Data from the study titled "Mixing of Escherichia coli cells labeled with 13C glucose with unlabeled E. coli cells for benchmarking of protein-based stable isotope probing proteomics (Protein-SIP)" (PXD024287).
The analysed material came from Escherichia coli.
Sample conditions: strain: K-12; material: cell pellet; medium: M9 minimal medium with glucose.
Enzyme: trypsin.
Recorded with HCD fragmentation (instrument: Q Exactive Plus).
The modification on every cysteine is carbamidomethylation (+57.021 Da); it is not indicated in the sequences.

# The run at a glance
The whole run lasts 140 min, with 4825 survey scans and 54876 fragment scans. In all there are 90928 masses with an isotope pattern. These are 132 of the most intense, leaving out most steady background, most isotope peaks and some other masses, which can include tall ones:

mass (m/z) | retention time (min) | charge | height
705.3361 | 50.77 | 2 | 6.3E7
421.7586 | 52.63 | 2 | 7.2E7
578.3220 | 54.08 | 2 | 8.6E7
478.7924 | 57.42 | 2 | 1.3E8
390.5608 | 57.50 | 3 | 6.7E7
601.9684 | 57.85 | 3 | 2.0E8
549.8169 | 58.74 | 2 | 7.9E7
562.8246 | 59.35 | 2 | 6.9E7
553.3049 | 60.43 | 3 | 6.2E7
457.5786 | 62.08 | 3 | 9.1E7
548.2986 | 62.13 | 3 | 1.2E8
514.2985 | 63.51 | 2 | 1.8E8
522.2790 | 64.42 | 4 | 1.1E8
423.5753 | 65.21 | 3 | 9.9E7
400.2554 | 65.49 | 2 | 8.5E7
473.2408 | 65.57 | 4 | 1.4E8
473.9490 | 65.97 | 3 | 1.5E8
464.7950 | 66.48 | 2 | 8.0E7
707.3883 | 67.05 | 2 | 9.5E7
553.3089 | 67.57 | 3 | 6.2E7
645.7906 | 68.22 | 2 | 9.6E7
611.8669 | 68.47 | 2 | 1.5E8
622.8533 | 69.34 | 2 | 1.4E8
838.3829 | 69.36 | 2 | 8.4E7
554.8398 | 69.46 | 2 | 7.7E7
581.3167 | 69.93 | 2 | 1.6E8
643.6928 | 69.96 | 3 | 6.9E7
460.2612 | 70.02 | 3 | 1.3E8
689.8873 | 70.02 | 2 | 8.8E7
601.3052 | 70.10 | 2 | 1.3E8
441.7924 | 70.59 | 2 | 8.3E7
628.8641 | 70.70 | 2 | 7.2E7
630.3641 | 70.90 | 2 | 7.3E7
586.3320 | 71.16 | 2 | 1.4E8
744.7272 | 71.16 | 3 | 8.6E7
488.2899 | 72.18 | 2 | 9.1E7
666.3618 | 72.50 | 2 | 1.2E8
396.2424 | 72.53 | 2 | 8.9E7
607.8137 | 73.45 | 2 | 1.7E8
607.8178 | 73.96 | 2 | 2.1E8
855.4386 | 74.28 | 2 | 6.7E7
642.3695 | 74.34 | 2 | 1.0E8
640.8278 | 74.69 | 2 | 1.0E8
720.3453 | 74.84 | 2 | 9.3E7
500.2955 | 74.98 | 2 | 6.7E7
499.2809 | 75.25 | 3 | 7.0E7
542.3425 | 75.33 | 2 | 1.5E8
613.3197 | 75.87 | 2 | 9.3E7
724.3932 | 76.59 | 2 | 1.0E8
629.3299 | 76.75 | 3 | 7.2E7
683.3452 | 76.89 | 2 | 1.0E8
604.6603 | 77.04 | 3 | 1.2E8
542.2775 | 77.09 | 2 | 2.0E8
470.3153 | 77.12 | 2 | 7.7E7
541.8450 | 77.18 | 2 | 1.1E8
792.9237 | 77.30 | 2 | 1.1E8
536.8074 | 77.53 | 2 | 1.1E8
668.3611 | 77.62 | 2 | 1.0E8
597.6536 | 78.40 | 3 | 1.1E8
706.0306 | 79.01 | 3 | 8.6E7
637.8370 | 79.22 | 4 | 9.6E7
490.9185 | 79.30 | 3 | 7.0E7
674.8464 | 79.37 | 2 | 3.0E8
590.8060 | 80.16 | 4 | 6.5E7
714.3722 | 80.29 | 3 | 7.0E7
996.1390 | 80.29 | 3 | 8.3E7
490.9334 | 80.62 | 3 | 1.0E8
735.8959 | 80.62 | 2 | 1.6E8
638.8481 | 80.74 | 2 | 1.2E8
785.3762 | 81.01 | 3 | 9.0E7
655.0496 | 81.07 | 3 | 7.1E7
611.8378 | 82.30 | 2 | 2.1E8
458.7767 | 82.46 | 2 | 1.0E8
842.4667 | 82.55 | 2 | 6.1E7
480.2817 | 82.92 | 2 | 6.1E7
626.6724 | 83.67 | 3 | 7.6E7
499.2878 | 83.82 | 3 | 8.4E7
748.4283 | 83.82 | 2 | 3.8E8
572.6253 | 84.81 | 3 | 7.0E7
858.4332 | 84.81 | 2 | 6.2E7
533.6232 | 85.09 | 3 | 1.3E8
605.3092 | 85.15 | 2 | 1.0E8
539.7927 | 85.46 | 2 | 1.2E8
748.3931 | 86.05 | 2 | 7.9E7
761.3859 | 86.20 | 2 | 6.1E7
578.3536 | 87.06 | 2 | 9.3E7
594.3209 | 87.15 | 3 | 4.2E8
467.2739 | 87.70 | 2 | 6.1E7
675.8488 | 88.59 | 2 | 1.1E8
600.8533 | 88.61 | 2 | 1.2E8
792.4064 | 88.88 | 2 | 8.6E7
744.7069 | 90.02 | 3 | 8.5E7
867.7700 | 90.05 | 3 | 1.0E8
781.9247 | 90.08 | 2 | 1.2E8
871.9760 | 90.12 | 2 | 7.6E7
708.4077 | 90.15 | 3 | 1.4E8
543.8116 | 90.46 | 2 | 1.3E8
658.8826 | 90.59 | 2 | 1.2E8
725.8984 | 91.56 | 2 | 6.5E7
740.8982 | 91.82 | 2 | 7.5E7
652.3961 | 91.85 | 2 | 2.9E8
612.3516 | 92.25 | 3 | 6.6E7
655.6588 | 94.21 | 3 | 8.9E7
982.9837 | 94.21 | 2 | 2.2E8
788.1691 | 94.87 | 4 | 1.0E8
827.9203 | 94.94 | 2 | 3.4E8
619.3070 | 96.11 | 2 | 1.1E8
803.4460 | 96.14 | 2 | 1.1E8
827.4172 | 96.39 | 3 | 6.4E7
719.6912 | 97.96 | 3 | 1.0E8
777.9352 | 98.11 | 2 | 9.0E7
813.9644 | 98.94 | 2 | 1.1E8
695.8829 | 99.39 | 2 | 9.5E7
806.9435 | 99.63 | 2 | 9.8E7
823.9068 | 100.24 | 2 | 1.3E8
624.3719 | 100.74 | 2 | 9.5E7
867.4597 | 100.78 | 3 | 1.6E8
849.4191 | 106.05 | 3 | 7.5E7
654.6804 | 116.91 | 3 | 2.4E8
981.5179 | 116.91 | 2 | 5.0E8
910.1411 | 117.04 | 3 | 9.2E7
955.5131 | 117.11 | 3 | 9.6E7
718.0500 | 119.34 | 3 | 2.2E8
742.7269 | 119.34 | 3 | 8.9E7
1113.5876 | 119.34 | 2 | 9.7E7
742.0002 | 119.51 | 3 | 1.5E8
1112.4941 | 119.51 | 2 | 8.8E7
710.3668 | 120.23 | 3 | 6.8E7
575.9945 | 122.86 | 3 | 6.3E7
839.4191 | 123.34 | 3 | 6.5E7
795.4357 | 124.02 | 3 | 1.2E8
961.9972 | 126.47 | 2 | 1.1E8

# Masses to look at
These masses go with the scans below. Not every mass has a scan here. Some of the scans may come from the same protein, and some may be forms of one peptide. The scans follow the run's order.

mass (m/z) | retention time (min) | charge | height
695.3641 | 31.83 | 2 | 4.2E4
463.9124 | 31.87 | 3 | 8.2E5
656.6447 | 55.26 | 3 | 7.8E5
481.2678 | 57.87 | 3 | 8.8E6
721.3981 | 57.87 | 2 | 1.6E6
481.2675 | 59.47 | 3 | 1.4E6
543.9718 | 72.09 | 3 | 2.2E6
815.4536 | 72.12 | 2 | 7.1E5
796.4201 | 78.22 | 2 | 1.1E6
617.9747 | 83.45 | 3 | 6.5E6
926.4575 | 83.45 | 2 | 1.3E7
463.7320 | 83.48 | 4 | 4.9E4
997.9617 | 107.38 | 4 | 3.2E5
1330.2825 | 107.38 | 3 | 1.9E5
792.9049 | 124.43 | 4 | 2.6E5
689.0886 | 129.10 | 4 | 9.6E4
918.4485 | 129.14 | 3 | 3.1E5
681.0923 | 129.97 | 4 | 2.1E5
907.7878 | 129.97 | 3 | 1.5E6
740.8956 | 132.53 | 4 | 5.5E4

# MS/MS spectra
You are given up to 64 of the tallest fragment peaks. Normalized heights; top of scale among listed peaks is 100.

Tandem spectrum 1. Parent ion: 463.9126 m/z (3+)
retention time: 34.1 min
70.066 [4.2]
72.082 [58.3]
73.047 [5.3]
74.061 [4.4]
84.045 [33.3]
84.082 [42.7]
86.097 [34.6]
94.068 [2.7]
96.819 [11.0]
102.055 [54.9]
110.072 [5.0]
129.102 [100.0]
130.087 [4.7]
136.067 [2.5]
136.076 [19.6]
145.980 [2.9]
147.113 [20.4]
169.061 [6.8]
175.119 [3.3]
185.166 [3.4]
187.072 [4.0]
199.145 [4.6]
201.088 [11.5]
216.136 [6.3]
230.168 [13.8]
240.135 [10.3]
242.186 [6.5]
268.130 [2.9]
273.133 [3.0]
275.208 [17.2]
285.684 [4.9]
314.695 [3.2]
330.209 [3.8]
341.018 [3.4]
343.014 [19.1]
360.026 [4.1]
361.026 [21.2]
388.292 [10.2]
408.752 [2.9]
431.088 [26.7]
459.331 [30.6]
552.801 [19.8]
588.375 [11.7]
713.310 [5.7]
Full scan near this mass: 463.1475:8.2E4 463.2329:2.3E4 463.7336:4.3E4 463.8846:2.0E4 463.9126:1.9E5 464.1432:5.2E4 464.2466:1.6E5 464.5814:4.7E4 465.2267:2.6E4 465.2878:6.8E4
Peptide call: EGVSKDDAEALKK
Confidence: 99%
Ions assigned: y1 147.11 | y1++ 74.06 | y2 275.21 | y3 388.29 | y4 459.33 | y4++ 230.17 | y5 588.38 | y6++ 330.21 | y10++ 552.80 | b2 187.07 | y1-H2O 129.10 | y1-NH3 130.09 | y5-H2O++ 285.68 | b2-H2O 169.06 | b3-H2O 268.13 | b7-H2O 713.31 | a1 102.06 | internal-AE 201.09 | internal-SK 216.14 | internal-LK 242.19 | imm(V) 72.08 | imm(E-H2O) 84.05 | imm(K-NH3) 84.08 | imm(L/I) 86.10

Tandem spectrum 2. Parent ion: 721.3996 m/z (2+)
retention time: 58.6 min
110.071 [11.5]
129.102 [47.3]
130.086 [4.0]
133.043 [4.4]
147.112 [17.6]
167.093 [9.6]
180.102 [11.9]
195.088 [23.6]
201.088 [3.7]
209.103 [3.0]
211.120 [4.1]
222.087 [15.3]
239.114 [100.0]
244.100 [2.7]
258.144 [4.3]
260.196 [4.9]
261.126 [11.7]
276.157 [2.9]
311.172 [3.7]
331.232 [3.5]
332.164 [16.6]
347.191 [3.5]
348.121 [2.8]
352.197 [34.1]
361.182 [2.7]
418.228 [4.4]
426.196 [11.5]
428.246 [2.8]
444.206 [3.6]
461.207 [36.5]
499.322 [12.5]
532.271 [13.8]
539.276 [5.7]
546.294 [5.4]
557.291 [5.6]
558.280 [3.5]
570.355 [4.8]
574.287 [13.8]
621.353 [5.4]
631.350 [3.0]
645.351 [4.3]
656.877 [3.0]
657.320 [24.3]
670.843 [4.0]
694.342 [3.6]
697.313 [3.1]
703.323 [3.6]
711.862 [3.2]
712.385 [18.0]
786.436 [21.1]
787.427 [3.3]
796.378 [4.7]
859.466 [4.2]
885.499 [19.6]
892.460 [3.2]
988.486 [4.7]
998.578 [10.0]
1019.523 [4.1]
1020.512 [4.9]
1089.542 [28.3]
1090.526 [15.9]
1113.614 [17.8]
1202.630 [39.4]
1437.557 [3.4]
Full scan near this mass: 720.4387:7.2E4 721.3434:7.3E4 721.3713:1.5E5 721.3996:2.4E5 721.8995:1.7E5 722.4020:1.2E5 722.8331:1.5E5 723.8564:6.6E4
Peptide call: EAKDLVESAPAALK
Confidence: 99%
Ions assigned: y1 147.11 | y2 260.20 | y3 331.23 | y5 499.32 | y6 570.36 | y8 786.44 | y9 885.50 | y10 998.58 | y11 1113.61 | y12++ 621.35 | y13++ 656.88 | b2 201.09 | b4 444.21 | b5 557.29 | y1-H2O 129.10 | y1-NH3 130.09 | b3-H2O 311.17 | b4-H2O 426.20 | b5-H2O 539.28 | precursor-H2O++ 712.39 | internal-AKDL 428.25
Probable co-eluting peptide: THLTEDVINAAEK (2+, m/z 720.87): b2 239.11 | y2 276.16 | y3 347.19 | b3 352.20 | y4 418.23 | y5 532.27 | y6 645.35 | b6 697.31 | b7 796.38 | y9 988.49 | y10 1089.54 | y11 1202.63

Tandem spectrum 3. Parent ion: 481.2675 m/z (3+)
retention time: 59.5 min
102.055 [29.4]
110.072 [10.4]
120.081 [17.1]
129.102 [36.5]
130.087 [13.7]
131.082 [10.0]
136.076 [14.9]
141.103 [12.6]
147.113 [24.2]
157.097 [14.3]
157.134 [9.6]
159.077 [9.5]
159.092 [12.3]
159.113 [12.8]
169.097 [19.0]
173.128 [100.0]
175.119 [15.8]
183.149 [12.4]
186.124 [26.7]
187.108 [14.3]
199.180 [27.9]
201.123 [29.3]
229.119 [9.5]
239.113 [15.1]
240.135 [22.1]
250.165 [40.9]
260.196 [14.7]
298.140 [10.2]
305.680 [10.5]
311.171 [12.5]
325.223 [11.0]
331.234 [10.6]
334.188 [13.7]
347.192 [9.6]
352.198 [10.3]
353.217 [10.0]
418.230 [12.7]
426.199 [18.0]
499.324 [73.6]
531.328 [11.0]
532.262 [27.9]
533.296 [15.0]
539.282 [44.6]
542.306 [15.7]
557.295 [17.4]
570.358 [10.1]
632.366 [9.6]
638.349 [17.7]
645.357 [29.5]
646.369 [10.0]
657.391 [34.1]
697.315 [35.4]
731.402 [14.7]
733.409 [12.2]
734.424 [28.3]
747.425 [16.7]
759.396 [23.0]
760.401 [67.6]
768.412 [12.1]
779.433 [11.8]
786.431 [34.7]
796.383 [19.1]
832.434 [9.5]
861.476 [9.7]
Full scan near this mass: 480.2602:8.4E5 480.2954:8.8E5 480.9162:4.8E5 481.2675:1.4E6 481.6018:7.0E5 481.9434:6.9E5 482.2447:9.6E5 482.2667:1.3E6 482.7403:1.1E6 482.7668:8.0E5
The same neutral mass as scan 2, at another charge. Recurring here: scan 2's b5, y1, y2, y3, y5, y6 and y8.
Peptide call: EAKDLVESAPAALK
Confidence: 99%
Ions assigned: y1 147.11 | y2 260.20 | y3 331.23 | y5 499.32 | y5++ 250.17 | y6 570.36 | y7 657.39 | y8 786.43 | b5 557.30 | y1-H2O 129.10 | y1-NH3 130.09 | b3-H2O 311.17 | b4-H2O 426.20 | b5-H2O 539.28 | b6-H2O 638.35 | a1 102.06 | internal-APA 240.14 | internal-PAAL 353.22

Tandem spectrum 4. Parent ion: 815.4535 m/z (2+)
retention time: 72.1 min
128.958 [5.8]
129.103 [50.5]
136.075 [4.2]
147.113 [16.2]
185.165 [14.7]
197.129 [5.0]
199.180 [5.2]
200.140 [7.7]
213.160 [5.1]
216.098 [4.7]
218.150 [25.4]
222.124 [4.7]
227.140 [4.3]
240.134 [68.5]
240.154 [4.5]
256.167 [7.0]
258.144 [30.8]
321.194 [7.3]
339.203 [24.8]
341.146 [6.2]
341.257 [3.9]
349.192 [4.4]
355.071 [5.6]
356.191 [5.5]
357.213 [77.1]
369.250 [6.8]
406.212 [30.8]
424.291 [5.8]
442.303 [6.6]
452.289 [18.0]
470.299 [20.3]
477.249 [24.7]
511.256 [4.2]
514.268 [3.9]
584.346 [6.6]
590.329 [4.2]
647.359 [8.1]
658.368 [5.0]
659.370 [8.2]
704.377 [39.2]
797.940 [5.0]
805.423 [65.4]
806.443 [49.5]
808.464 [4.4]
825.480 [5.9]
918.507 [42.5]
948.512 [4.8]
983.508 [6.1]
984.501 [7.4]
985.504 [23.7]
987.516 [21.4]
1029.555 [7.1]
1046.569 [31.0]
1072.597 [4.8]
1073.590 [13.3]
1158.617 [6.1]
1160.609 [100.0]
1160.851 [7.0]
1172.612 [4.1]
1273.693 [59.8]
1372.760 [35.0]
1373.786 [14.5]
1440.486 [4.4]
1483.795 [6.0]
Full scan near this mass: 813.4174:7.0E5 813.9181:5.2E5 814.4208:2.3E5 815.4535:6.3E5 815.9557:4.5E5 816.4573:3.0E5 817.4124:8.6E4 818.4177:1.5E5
Peptide call: EKVINQLTGGLAGMAK
Confidence: 99%
Ions assigned: y1 147.11 | y2 218.15 | y3 349.19 | y4 406.21 | y5 477.25 | y6 590.33 | y7 647.36 | y8 704.38 | y9 805.42 | y10 918.51 | y11 1046.57 | y12 1160.61 | y13 1273.69 | y14 1372.76 | b2 258.14 | b3 357.21 | b4 470.30 | b5 584.35 | b7 825.48 | b15 1483.80 | y1-H2O 129.10 | y2-H2O 200.14 | b2-H2O 240.13 | b3-H2O 339.20 | b4-H2O 452.29 | b7-NH3 808.46 | a4 442.30 | precursor-H2O++ 806.44 | internal-VI-CO 185.17 | internal-VI 213.16 | internal-TGG 216.10 | internal-KVI 341.26 | internal-INQ 356.19

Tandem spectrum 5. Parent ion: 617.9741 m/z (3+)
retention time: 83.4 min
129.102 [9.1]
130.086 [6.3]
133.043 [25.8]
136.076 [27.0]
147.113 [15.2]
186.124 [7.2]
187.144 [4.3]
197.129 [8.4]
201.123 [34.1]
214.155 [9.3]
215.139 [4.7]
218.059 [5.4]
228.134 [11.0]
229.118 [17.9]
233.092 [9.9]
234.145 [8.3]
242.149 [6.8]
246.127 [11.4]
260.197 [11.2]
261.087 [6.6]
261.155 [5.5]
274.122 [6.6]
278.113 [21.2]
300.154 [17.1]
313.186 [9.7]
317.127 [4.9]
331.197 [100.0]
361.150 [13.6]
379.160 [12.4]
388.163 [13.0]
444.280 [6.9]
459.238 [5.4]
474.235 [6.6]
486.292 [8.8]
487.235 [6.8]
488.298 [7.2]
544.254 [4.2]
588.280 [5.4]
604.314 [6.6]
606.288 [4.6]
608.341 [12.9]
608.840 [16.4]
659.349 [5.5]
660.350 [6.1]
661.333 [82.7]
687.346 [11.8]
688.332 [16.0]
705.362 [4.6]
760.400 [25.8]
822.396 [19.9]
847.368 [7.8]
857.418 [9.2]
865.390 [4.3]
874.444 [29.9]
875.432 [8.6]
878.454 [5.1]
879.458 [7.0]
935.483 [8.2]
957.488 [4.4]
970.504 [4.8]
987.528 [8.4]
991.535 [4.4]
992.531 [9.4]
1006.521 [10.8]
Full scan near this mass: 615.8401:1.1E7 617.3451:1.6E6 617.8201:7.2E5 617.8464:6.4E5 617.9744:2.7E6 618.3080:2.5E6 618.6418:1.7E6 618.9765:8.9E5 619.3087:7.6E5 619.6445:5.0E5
Peptide call: YNTLGGVCLNVGCIPSK
Confidence: 99%
Ions assigned: y1 147.11 | y2 234.15 | y3 331.20 | y4 444.28 | y5 604.31 | y6 661.33 | y7 760.40 | y8 874.44 | y9 987.53 | b2 278.11 | b3 379.16 | b6 606.29 | b7 705.36 | b8 865.39 | y1-H2O 129.10 | y1-NH3 130.09 | y3-H2O 313.19 | y8-NH3 857.42 | y9-NH3 970.50 | b2-NH3 261.09 | b3-H2O 361.15 | b4-H2O 474.24 | b6-H2O 588.28 | b7-H2O 687.35 | b7-NH3 688.33 | b8-H2O 847.37 | internal-TL-CO 187.14 | internal-TL-H2O 197.13 | internal-TL 215.14 | internal-GC 218.06 | internal-LN 228.13 | internal-CL-CO 246.13 | internal-CL 274.12 | internal-GVC 317.13 | internal-CLN 388.16 | internal-VCLN 487.24 | imm(C(cam)) 133.04 | imm(Y) 136.08
Probable co-eluting peptide: DIALGEEFVNK (2+, m/z 617.82): b2 229.12 | y2 261.16 | b3 300.15 | y7 822.40 | y8 935.48 | y9 1006.52

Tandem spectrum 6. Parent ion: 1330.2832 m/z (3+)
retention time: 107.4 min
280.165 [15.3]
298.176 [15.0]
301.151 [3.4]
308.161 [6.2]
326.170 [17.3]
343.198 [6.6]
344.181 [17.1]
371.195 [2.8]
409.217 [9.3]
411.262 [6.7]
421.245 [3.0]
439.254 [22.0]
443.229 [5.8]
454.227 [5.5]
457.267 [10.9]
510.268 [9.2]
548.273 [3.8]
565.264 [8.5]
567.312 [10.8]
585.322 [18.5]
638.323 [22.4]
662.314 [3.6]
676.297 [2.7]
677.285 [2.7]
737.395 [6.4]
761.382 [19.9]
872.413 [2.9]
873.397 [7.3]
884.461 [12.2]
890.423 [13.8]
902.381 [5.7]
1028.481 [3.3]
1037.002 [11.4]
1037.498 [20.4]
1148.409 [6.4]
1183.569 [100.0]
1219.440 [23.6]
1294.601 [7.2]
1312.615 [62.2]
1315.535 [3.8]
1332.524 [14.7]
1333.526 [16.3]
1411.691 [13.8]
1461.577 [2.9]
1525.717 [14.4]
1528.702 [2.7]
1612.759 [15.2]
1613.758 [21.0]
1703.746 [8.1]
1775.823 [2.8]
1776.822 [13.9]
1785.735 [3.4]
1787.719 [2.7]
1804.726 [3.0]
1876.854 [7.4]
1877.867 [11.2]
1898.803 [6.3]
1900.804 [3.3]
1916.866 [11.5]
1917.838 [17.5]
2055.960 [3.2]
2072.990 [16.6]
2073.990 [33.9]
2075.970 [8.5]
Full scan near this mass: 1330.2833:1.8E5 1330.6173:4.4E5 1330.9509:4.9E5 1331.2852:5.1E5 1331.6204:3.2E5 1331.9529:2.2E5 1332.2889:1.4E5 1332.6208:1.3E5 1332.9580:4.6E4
Peptide call: ELTIQPGCSSGQACENALPVTYSNVEPSDFVQTFSR
Confidence: 90%
Ions assigned: y3 409.22 | y4 510.27 | y5 638.32 | y6 737.40 | y7 884.46 | y10 1183.57 | y11 1312.62 | y12 1411.69 | y13 1525.72 | y14 1612.76 | y15 1775.82 | y16 1876.85 | y18 2072.99 | y18++ 1037.00 | b3 344.18 | b4 457.27 | b5 585.32 | b18 1916.87 | y11-H2O 1294.60 | y18-NH3 2055.96 | y18-NH3++ 1028.48 | b3-H2O 326.17 | b4-H2O 439.25 | b5-H2O 567.31 | b17-H2O 1785.74 | b18-H2O 1898.80 | internal-PVT-H2O 280.17 | internal-PVT 298.18 | internal-SNV 301.15 | internal-TIQ 343.20 | internal-LPVT 411.26 | internal-PVTYS 548.27 | internal-PVTYSN 662.31 | y18++ isotope 1037.50 | y14 isotope 1613.76 | y16 isotope 1877.87 | y18 isotope 2073.99

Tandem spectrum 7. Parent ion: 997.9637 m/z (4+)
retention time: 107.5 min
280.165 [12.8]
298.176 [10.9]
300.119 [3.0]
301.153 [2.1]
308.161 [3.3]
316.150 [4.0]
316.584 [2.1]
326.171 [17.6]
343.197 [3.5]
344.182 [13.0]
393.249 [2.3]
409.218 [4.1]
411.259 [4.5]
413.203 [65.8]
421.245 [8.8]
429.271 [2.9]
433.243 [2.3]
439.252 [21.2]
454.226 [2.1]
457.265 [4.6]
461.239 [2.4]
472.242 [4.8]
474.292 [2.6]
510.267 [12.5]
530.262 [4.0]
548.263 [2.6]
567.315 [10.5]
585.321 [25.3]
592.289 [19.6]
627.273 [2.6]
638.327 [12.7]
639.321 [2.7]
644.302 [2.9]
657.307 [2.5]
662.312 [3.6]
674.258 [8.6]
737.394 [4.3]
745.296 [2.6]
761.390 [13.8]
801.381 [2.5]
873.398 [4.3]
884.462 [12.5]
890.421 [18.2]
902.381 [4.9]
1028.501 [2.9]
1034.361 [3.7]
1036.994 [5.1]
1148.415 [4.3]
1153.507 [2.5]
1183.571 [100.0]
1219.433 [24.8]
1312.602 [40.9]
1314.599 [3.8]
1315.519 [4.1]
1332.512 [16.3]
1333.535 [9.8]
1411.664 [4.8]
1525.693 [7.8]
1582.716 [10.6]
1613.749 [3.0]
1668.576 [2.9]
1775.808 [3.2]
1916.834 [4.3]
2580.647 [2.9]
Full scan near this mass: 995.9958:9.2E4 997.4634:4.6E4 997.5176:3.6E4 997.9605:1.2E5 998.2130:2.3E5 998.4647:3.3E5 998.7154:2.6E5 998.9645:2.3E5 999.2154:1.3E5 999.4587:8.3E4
The same neutral mass as scan 6, in a different charge state and at about the same time. The peaks in common include scan 6's y5, y6, y7, y10, y11, y12, y15 and y18++.
Peptide call: ELTIQPGCSSGQACENALPVTYSNVEPSDFVQTFSR
Confidence: 90%
Ions assigned: y3 409.22 | y4 510.27 | y5 638.33 | y6 737.39 | y7 884.46 | y10 1183.57 | y10++ 592.29 | y11 1312.60 | y12 1411.66 | y15 1775.81 | y18++ 1036.99 | b3 344.18 | b4 457.27 | b5 585.32 | b18 1916.83 | b3-H2O 326.17 | b4-H2O 439.25 | b5-H2O 567.32 | a4 429.27 | internal-PVT-H2O 280.17 | internal-PVT 298.18 | internal-PSD 300.12 | internal-TIQ 343.20 | internal-LPVT 411.26 | internal-VEPS 413.20 | internal-PVTY 461.24 | internal-PVTYSN 662.31

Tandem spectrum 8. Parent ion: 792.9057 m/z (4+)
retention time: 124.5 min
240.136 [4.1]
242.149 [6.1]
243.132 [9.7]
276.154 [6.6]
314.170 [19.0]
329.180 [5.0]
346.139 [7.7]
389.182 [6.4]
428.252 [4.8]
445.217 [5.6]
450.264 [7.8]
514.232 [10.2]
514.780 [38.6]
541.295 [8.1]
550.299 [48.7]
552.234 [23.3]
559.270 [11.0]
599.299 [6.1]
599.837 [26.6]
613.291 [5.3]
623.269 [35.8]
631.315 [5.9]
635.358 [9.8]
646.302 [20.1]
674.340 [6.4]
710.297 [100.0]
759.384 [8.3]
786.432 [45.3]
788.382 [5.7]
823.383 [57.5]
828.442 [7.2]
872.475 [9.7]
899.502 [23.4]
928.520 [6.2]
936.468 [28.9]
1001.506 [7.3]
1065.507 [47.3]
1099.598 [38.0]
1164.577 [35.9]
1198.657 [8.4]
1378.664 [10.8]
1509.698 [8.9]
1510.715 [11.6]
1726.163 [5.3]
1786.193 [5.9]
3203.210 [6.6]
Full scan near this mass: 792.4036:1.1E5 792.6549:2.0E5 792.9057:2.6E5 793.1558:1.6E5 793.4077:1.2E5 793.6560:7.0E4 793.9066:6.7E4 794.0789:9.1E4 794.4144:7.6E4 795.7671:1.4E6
Peptide call: SITKDQIIEAVAAMSVMDVVELISAM[Oxidation]EEK via the M+2 peak
Confidence: 99%
Ions assigned: y2 276.15 | y4 552.23 | y5 623.27 | y6 710.30 | y7 823.38 | y8 936.47 | y9 1065.51 | y10 1164.58 | y12 1378.66 | y13 1509.70 | b7 786.43 | b8 899.50 | b8++ 450.26 | b9++ 514.78 | b10 1099.60 | b10++ 550.30 | b11 1198.66 | b11++ 599.84 | b12++ 635.36 | y5-CH4SO 559.27 | y6-CH4SO 646.30 | y7-CH4SO 759.38 | y9-CH4SO 1001.51 | b10-H2O++ 541.30 | internal-QI 242.15 | internal-IE 243.13 | internal-IEA 314.17 | internal-VMD 346.14 | internal-AMSV 389.18

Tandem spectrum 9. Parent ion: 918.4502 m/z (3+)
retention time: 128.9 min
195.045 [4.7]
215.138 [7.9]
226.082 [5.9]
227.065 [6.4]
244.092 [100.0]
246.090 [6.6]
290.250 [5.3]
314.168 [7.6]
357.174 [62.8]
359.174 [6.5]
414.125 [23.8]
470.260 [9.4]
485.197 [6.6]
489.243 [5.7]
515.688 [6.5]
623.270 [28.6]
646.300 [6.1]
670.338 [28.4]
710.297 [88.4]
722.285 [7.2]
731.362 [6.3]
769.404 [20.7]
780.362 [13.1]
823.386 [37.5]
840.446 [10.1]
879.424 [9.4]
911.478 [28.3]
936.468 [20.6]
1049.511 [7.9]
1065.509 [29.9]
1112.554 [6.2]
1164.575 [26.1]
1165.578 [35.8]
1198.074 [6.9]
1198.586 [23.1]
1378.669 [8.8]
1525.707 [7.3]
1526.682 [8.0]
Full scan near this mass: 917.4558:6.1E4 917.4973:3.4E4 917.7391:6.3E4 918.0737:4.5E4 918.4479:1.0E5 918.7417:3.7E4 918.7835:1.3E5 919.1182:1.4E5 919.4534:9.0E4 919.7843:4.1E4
Peptide call: DQIIEAVAAMSVM[Oxidation]DVVELISAM[Oxidation]EEK
Confidence: 85%
Not ruled out: DQIIEAVAAM[Oxidation]SVMDVVELISAM[Oxidation]EEK (10%)
The site of the modification is ambiguous.
Ions assigned for the first candidate: y5 623.27 | y6 710.30 | y7 823.39 | y8 936.47 | y9 1065.51 | y10 1164.58 | y12 1378.67 | y13 1525.71 | b2 244.09 | b3 357.17 | b4 470.26 | b6 670.34 | b7 769.40 | b8 840.45 | b9 911.48 | y6-CH4SO 646.30 | b2-H2O 226.08 | b2-NH3 227.07 | internal-IEA 314.17 | y10 isotope 1165.58

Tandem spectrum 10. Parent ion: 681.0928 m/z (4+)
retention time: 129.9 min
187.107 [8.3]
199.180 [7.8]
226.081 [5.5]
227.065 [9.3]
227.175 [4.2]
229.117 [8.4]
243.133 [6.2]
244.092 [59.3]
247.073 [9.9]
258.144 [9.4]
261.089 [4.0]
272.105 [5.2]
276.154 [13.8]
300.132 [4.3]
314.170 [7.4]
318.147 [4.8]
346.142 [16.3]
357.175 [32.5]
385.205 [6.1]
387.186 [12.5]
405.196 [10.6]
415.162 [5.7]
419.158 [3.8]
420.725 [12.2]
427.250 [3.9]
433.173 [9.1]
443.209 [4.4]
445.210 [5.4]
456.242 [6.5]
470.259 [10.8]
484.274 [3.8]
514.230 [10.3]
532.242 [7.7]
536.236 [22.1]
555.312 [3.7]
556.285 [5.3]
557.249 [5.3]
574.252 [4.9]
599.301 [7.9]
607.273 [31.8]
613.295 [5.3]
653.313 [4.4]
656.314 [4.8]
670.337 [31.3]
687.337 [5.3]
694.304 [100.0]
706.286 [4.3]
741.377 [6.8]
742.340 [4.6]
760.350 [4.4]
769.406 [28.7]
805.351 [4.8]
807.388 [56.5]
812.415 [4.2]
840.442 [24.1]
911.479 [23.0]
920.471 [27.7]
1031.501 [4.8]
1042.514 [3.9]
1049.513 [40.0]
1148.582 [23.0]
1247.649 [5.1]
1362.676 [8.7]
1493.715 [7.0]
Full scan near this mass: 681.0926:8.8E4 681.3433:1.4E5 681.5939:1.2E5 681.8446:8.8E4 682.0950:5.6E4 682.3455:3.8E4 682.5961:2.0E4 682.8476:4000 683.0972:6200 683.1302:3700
Relative to scan 9, the neutral mass is about 31.99 Da lighter. Shared peaks include scan 9's b2, b3, b4, b6, b7, b8 and b9. Shifted by that mass: scan 9's y13 to 1493.72.
Peptide call: DQIIEAVAAMSVMDVVELISAMEEK
Confidence: 99%
Ions assigned: y2 276.15 | y3 405.20 | y4 536.24 | y5 607.27 | y6 694.30 | y7 807.39 | y8 920.47 | y9 1049.51 | y10 1148.58 | y11 1247.65 | y12 1362.68 | y13 1493.72 | b2 244.09 | b3 357.18 | b4 470.26 | b5 599.30 | b6 670.34 | b7 769.41 | b8 840.44 | b9 911.48 | b10 1042.51 | y2-H2O 258.14 | y3-H2O 387.19 | y9-H2O 1031.50 | b2-H2O 226.08 | b2-NH3 227.07 | b6-NH3 653.31 | internal-SV 187.11 | internal-II-CO 199.18 | internal-II 227.18 | internal-VE 229.12 | internal-IE 243.13 | internal-MD 247.07 | internal-ME 261.09 | internal-IEA 314.17 | internal-MSV 318.15 | internal-VMD 346.14 | internal-SAME 419.16 | internal-IIEA 427.25 | internal-SVMD 433.17 | internal-DVVE 443.21 | internal-VMDV 445.21 | internal-QIIE 484.27

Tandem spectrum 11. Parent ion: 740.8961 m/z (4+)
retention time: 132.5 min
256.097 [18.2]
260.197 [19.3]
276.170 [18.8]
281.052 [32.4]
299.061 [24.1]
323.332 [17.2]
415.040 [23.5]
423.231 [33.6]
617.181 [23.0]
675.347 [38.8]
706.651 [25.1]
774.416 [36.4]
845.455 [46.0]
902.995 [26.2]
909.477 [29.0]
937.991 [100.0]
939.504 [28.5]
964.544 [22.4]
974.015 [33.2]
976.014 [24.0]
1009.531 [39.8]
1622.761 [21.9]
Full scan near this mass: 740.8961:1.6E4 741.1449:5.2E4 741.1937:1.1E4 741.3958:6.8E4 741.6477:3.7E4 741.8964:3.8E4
Peptide call: FGVSAAAAVAVAAGPVEAAEEKTEFDVILK
Confidence: 60%
Ions assigned: y2 260.20 | y8 964.54 | y16++ 909.48 | y17++ 937.99 | b8 675.35 | b9 774.42 | b10 845.46 | a3 276.17

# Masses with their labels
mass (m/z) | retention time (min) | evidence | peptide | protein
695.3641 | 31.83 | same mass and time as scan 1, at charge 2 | EGVSKDDAEALKK | rplL
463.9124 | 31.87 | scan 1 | EGVSKDDAEALKK | rplL
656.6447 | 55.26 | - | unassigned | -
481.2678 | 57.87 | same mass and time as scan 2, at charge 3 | EAKDLVESAPAALK | rplL
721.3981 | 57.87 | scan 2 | EAKDLVESAPAALK | rplL
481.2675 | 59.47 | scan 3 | EAKDLVESAPAALK | rplL
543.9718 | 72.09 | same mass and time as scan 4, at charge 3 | EKVINQLTGGLAGMAK | lpdA
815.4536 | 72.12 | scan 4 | EKVINQLTGGLAGMAK | lpdA
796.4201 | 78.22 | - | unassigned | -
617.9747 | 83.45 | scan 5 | YNTLGGVCLNVGCIPSK | lpdA
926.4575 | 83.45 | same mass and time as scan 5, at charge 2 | YNTLGGVCLNVGCIPSK | lpdA
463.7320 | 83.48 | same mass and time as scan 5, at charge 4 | YNTLGGVCLNVGCIPSK | lpdA
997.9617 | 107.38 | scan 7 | ELTIQPGCSSGQACENALPVTYSNVEPSDFVQTFSR | lepB
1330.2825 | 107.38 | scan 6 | ELTIQPGCSSGQACENALPVTYSNVEPSDFVQTFSR | lepB
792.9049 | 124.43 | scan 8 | SITKDQIIEAVAAMSVMDVVELISAM[Oxidation]EEK via the M+2 peak | rplL
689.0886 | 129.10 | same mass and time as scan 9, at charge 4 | DQIIEAVAAMSVM[Oxidation]DVVELISAM[Oxidation]EEK (site uncertain) | rplL
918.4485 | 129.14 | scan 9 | DQIIEAVAAMSVM[Oxidation]DVVELISAM[Oxidation]EEK (site uncertain) | rplL
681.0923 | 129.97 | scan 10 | DQIIEAVAAMSVMDVVELISAMEEK | rplL
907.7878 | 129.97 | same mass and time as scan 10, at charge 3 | DQIIEAVAAMSVMDVVELISAMEEK | rplL
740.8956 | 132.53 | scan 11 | FGVSAAAAVAVAAGPVEAAEEKTEFDVILK (uncertain) | rplL, if the peptide is right

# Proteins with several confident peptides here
- Scans 1, 2, 3, 8, 9 and 10: 4 peptides of Large ribosomal subunit protein bL12 (rplL, P0A7K4). These scans cover residues 2-30 and 83-109 of its 121 residues. Scan 11 may belong here too.
- Scans 4 and 5: 2 peptides of Dihydrolipoyl dehydrogenase (lpdA, P0A9P2). These scans cover residues 38-54 and 91-106 of its 474 residues.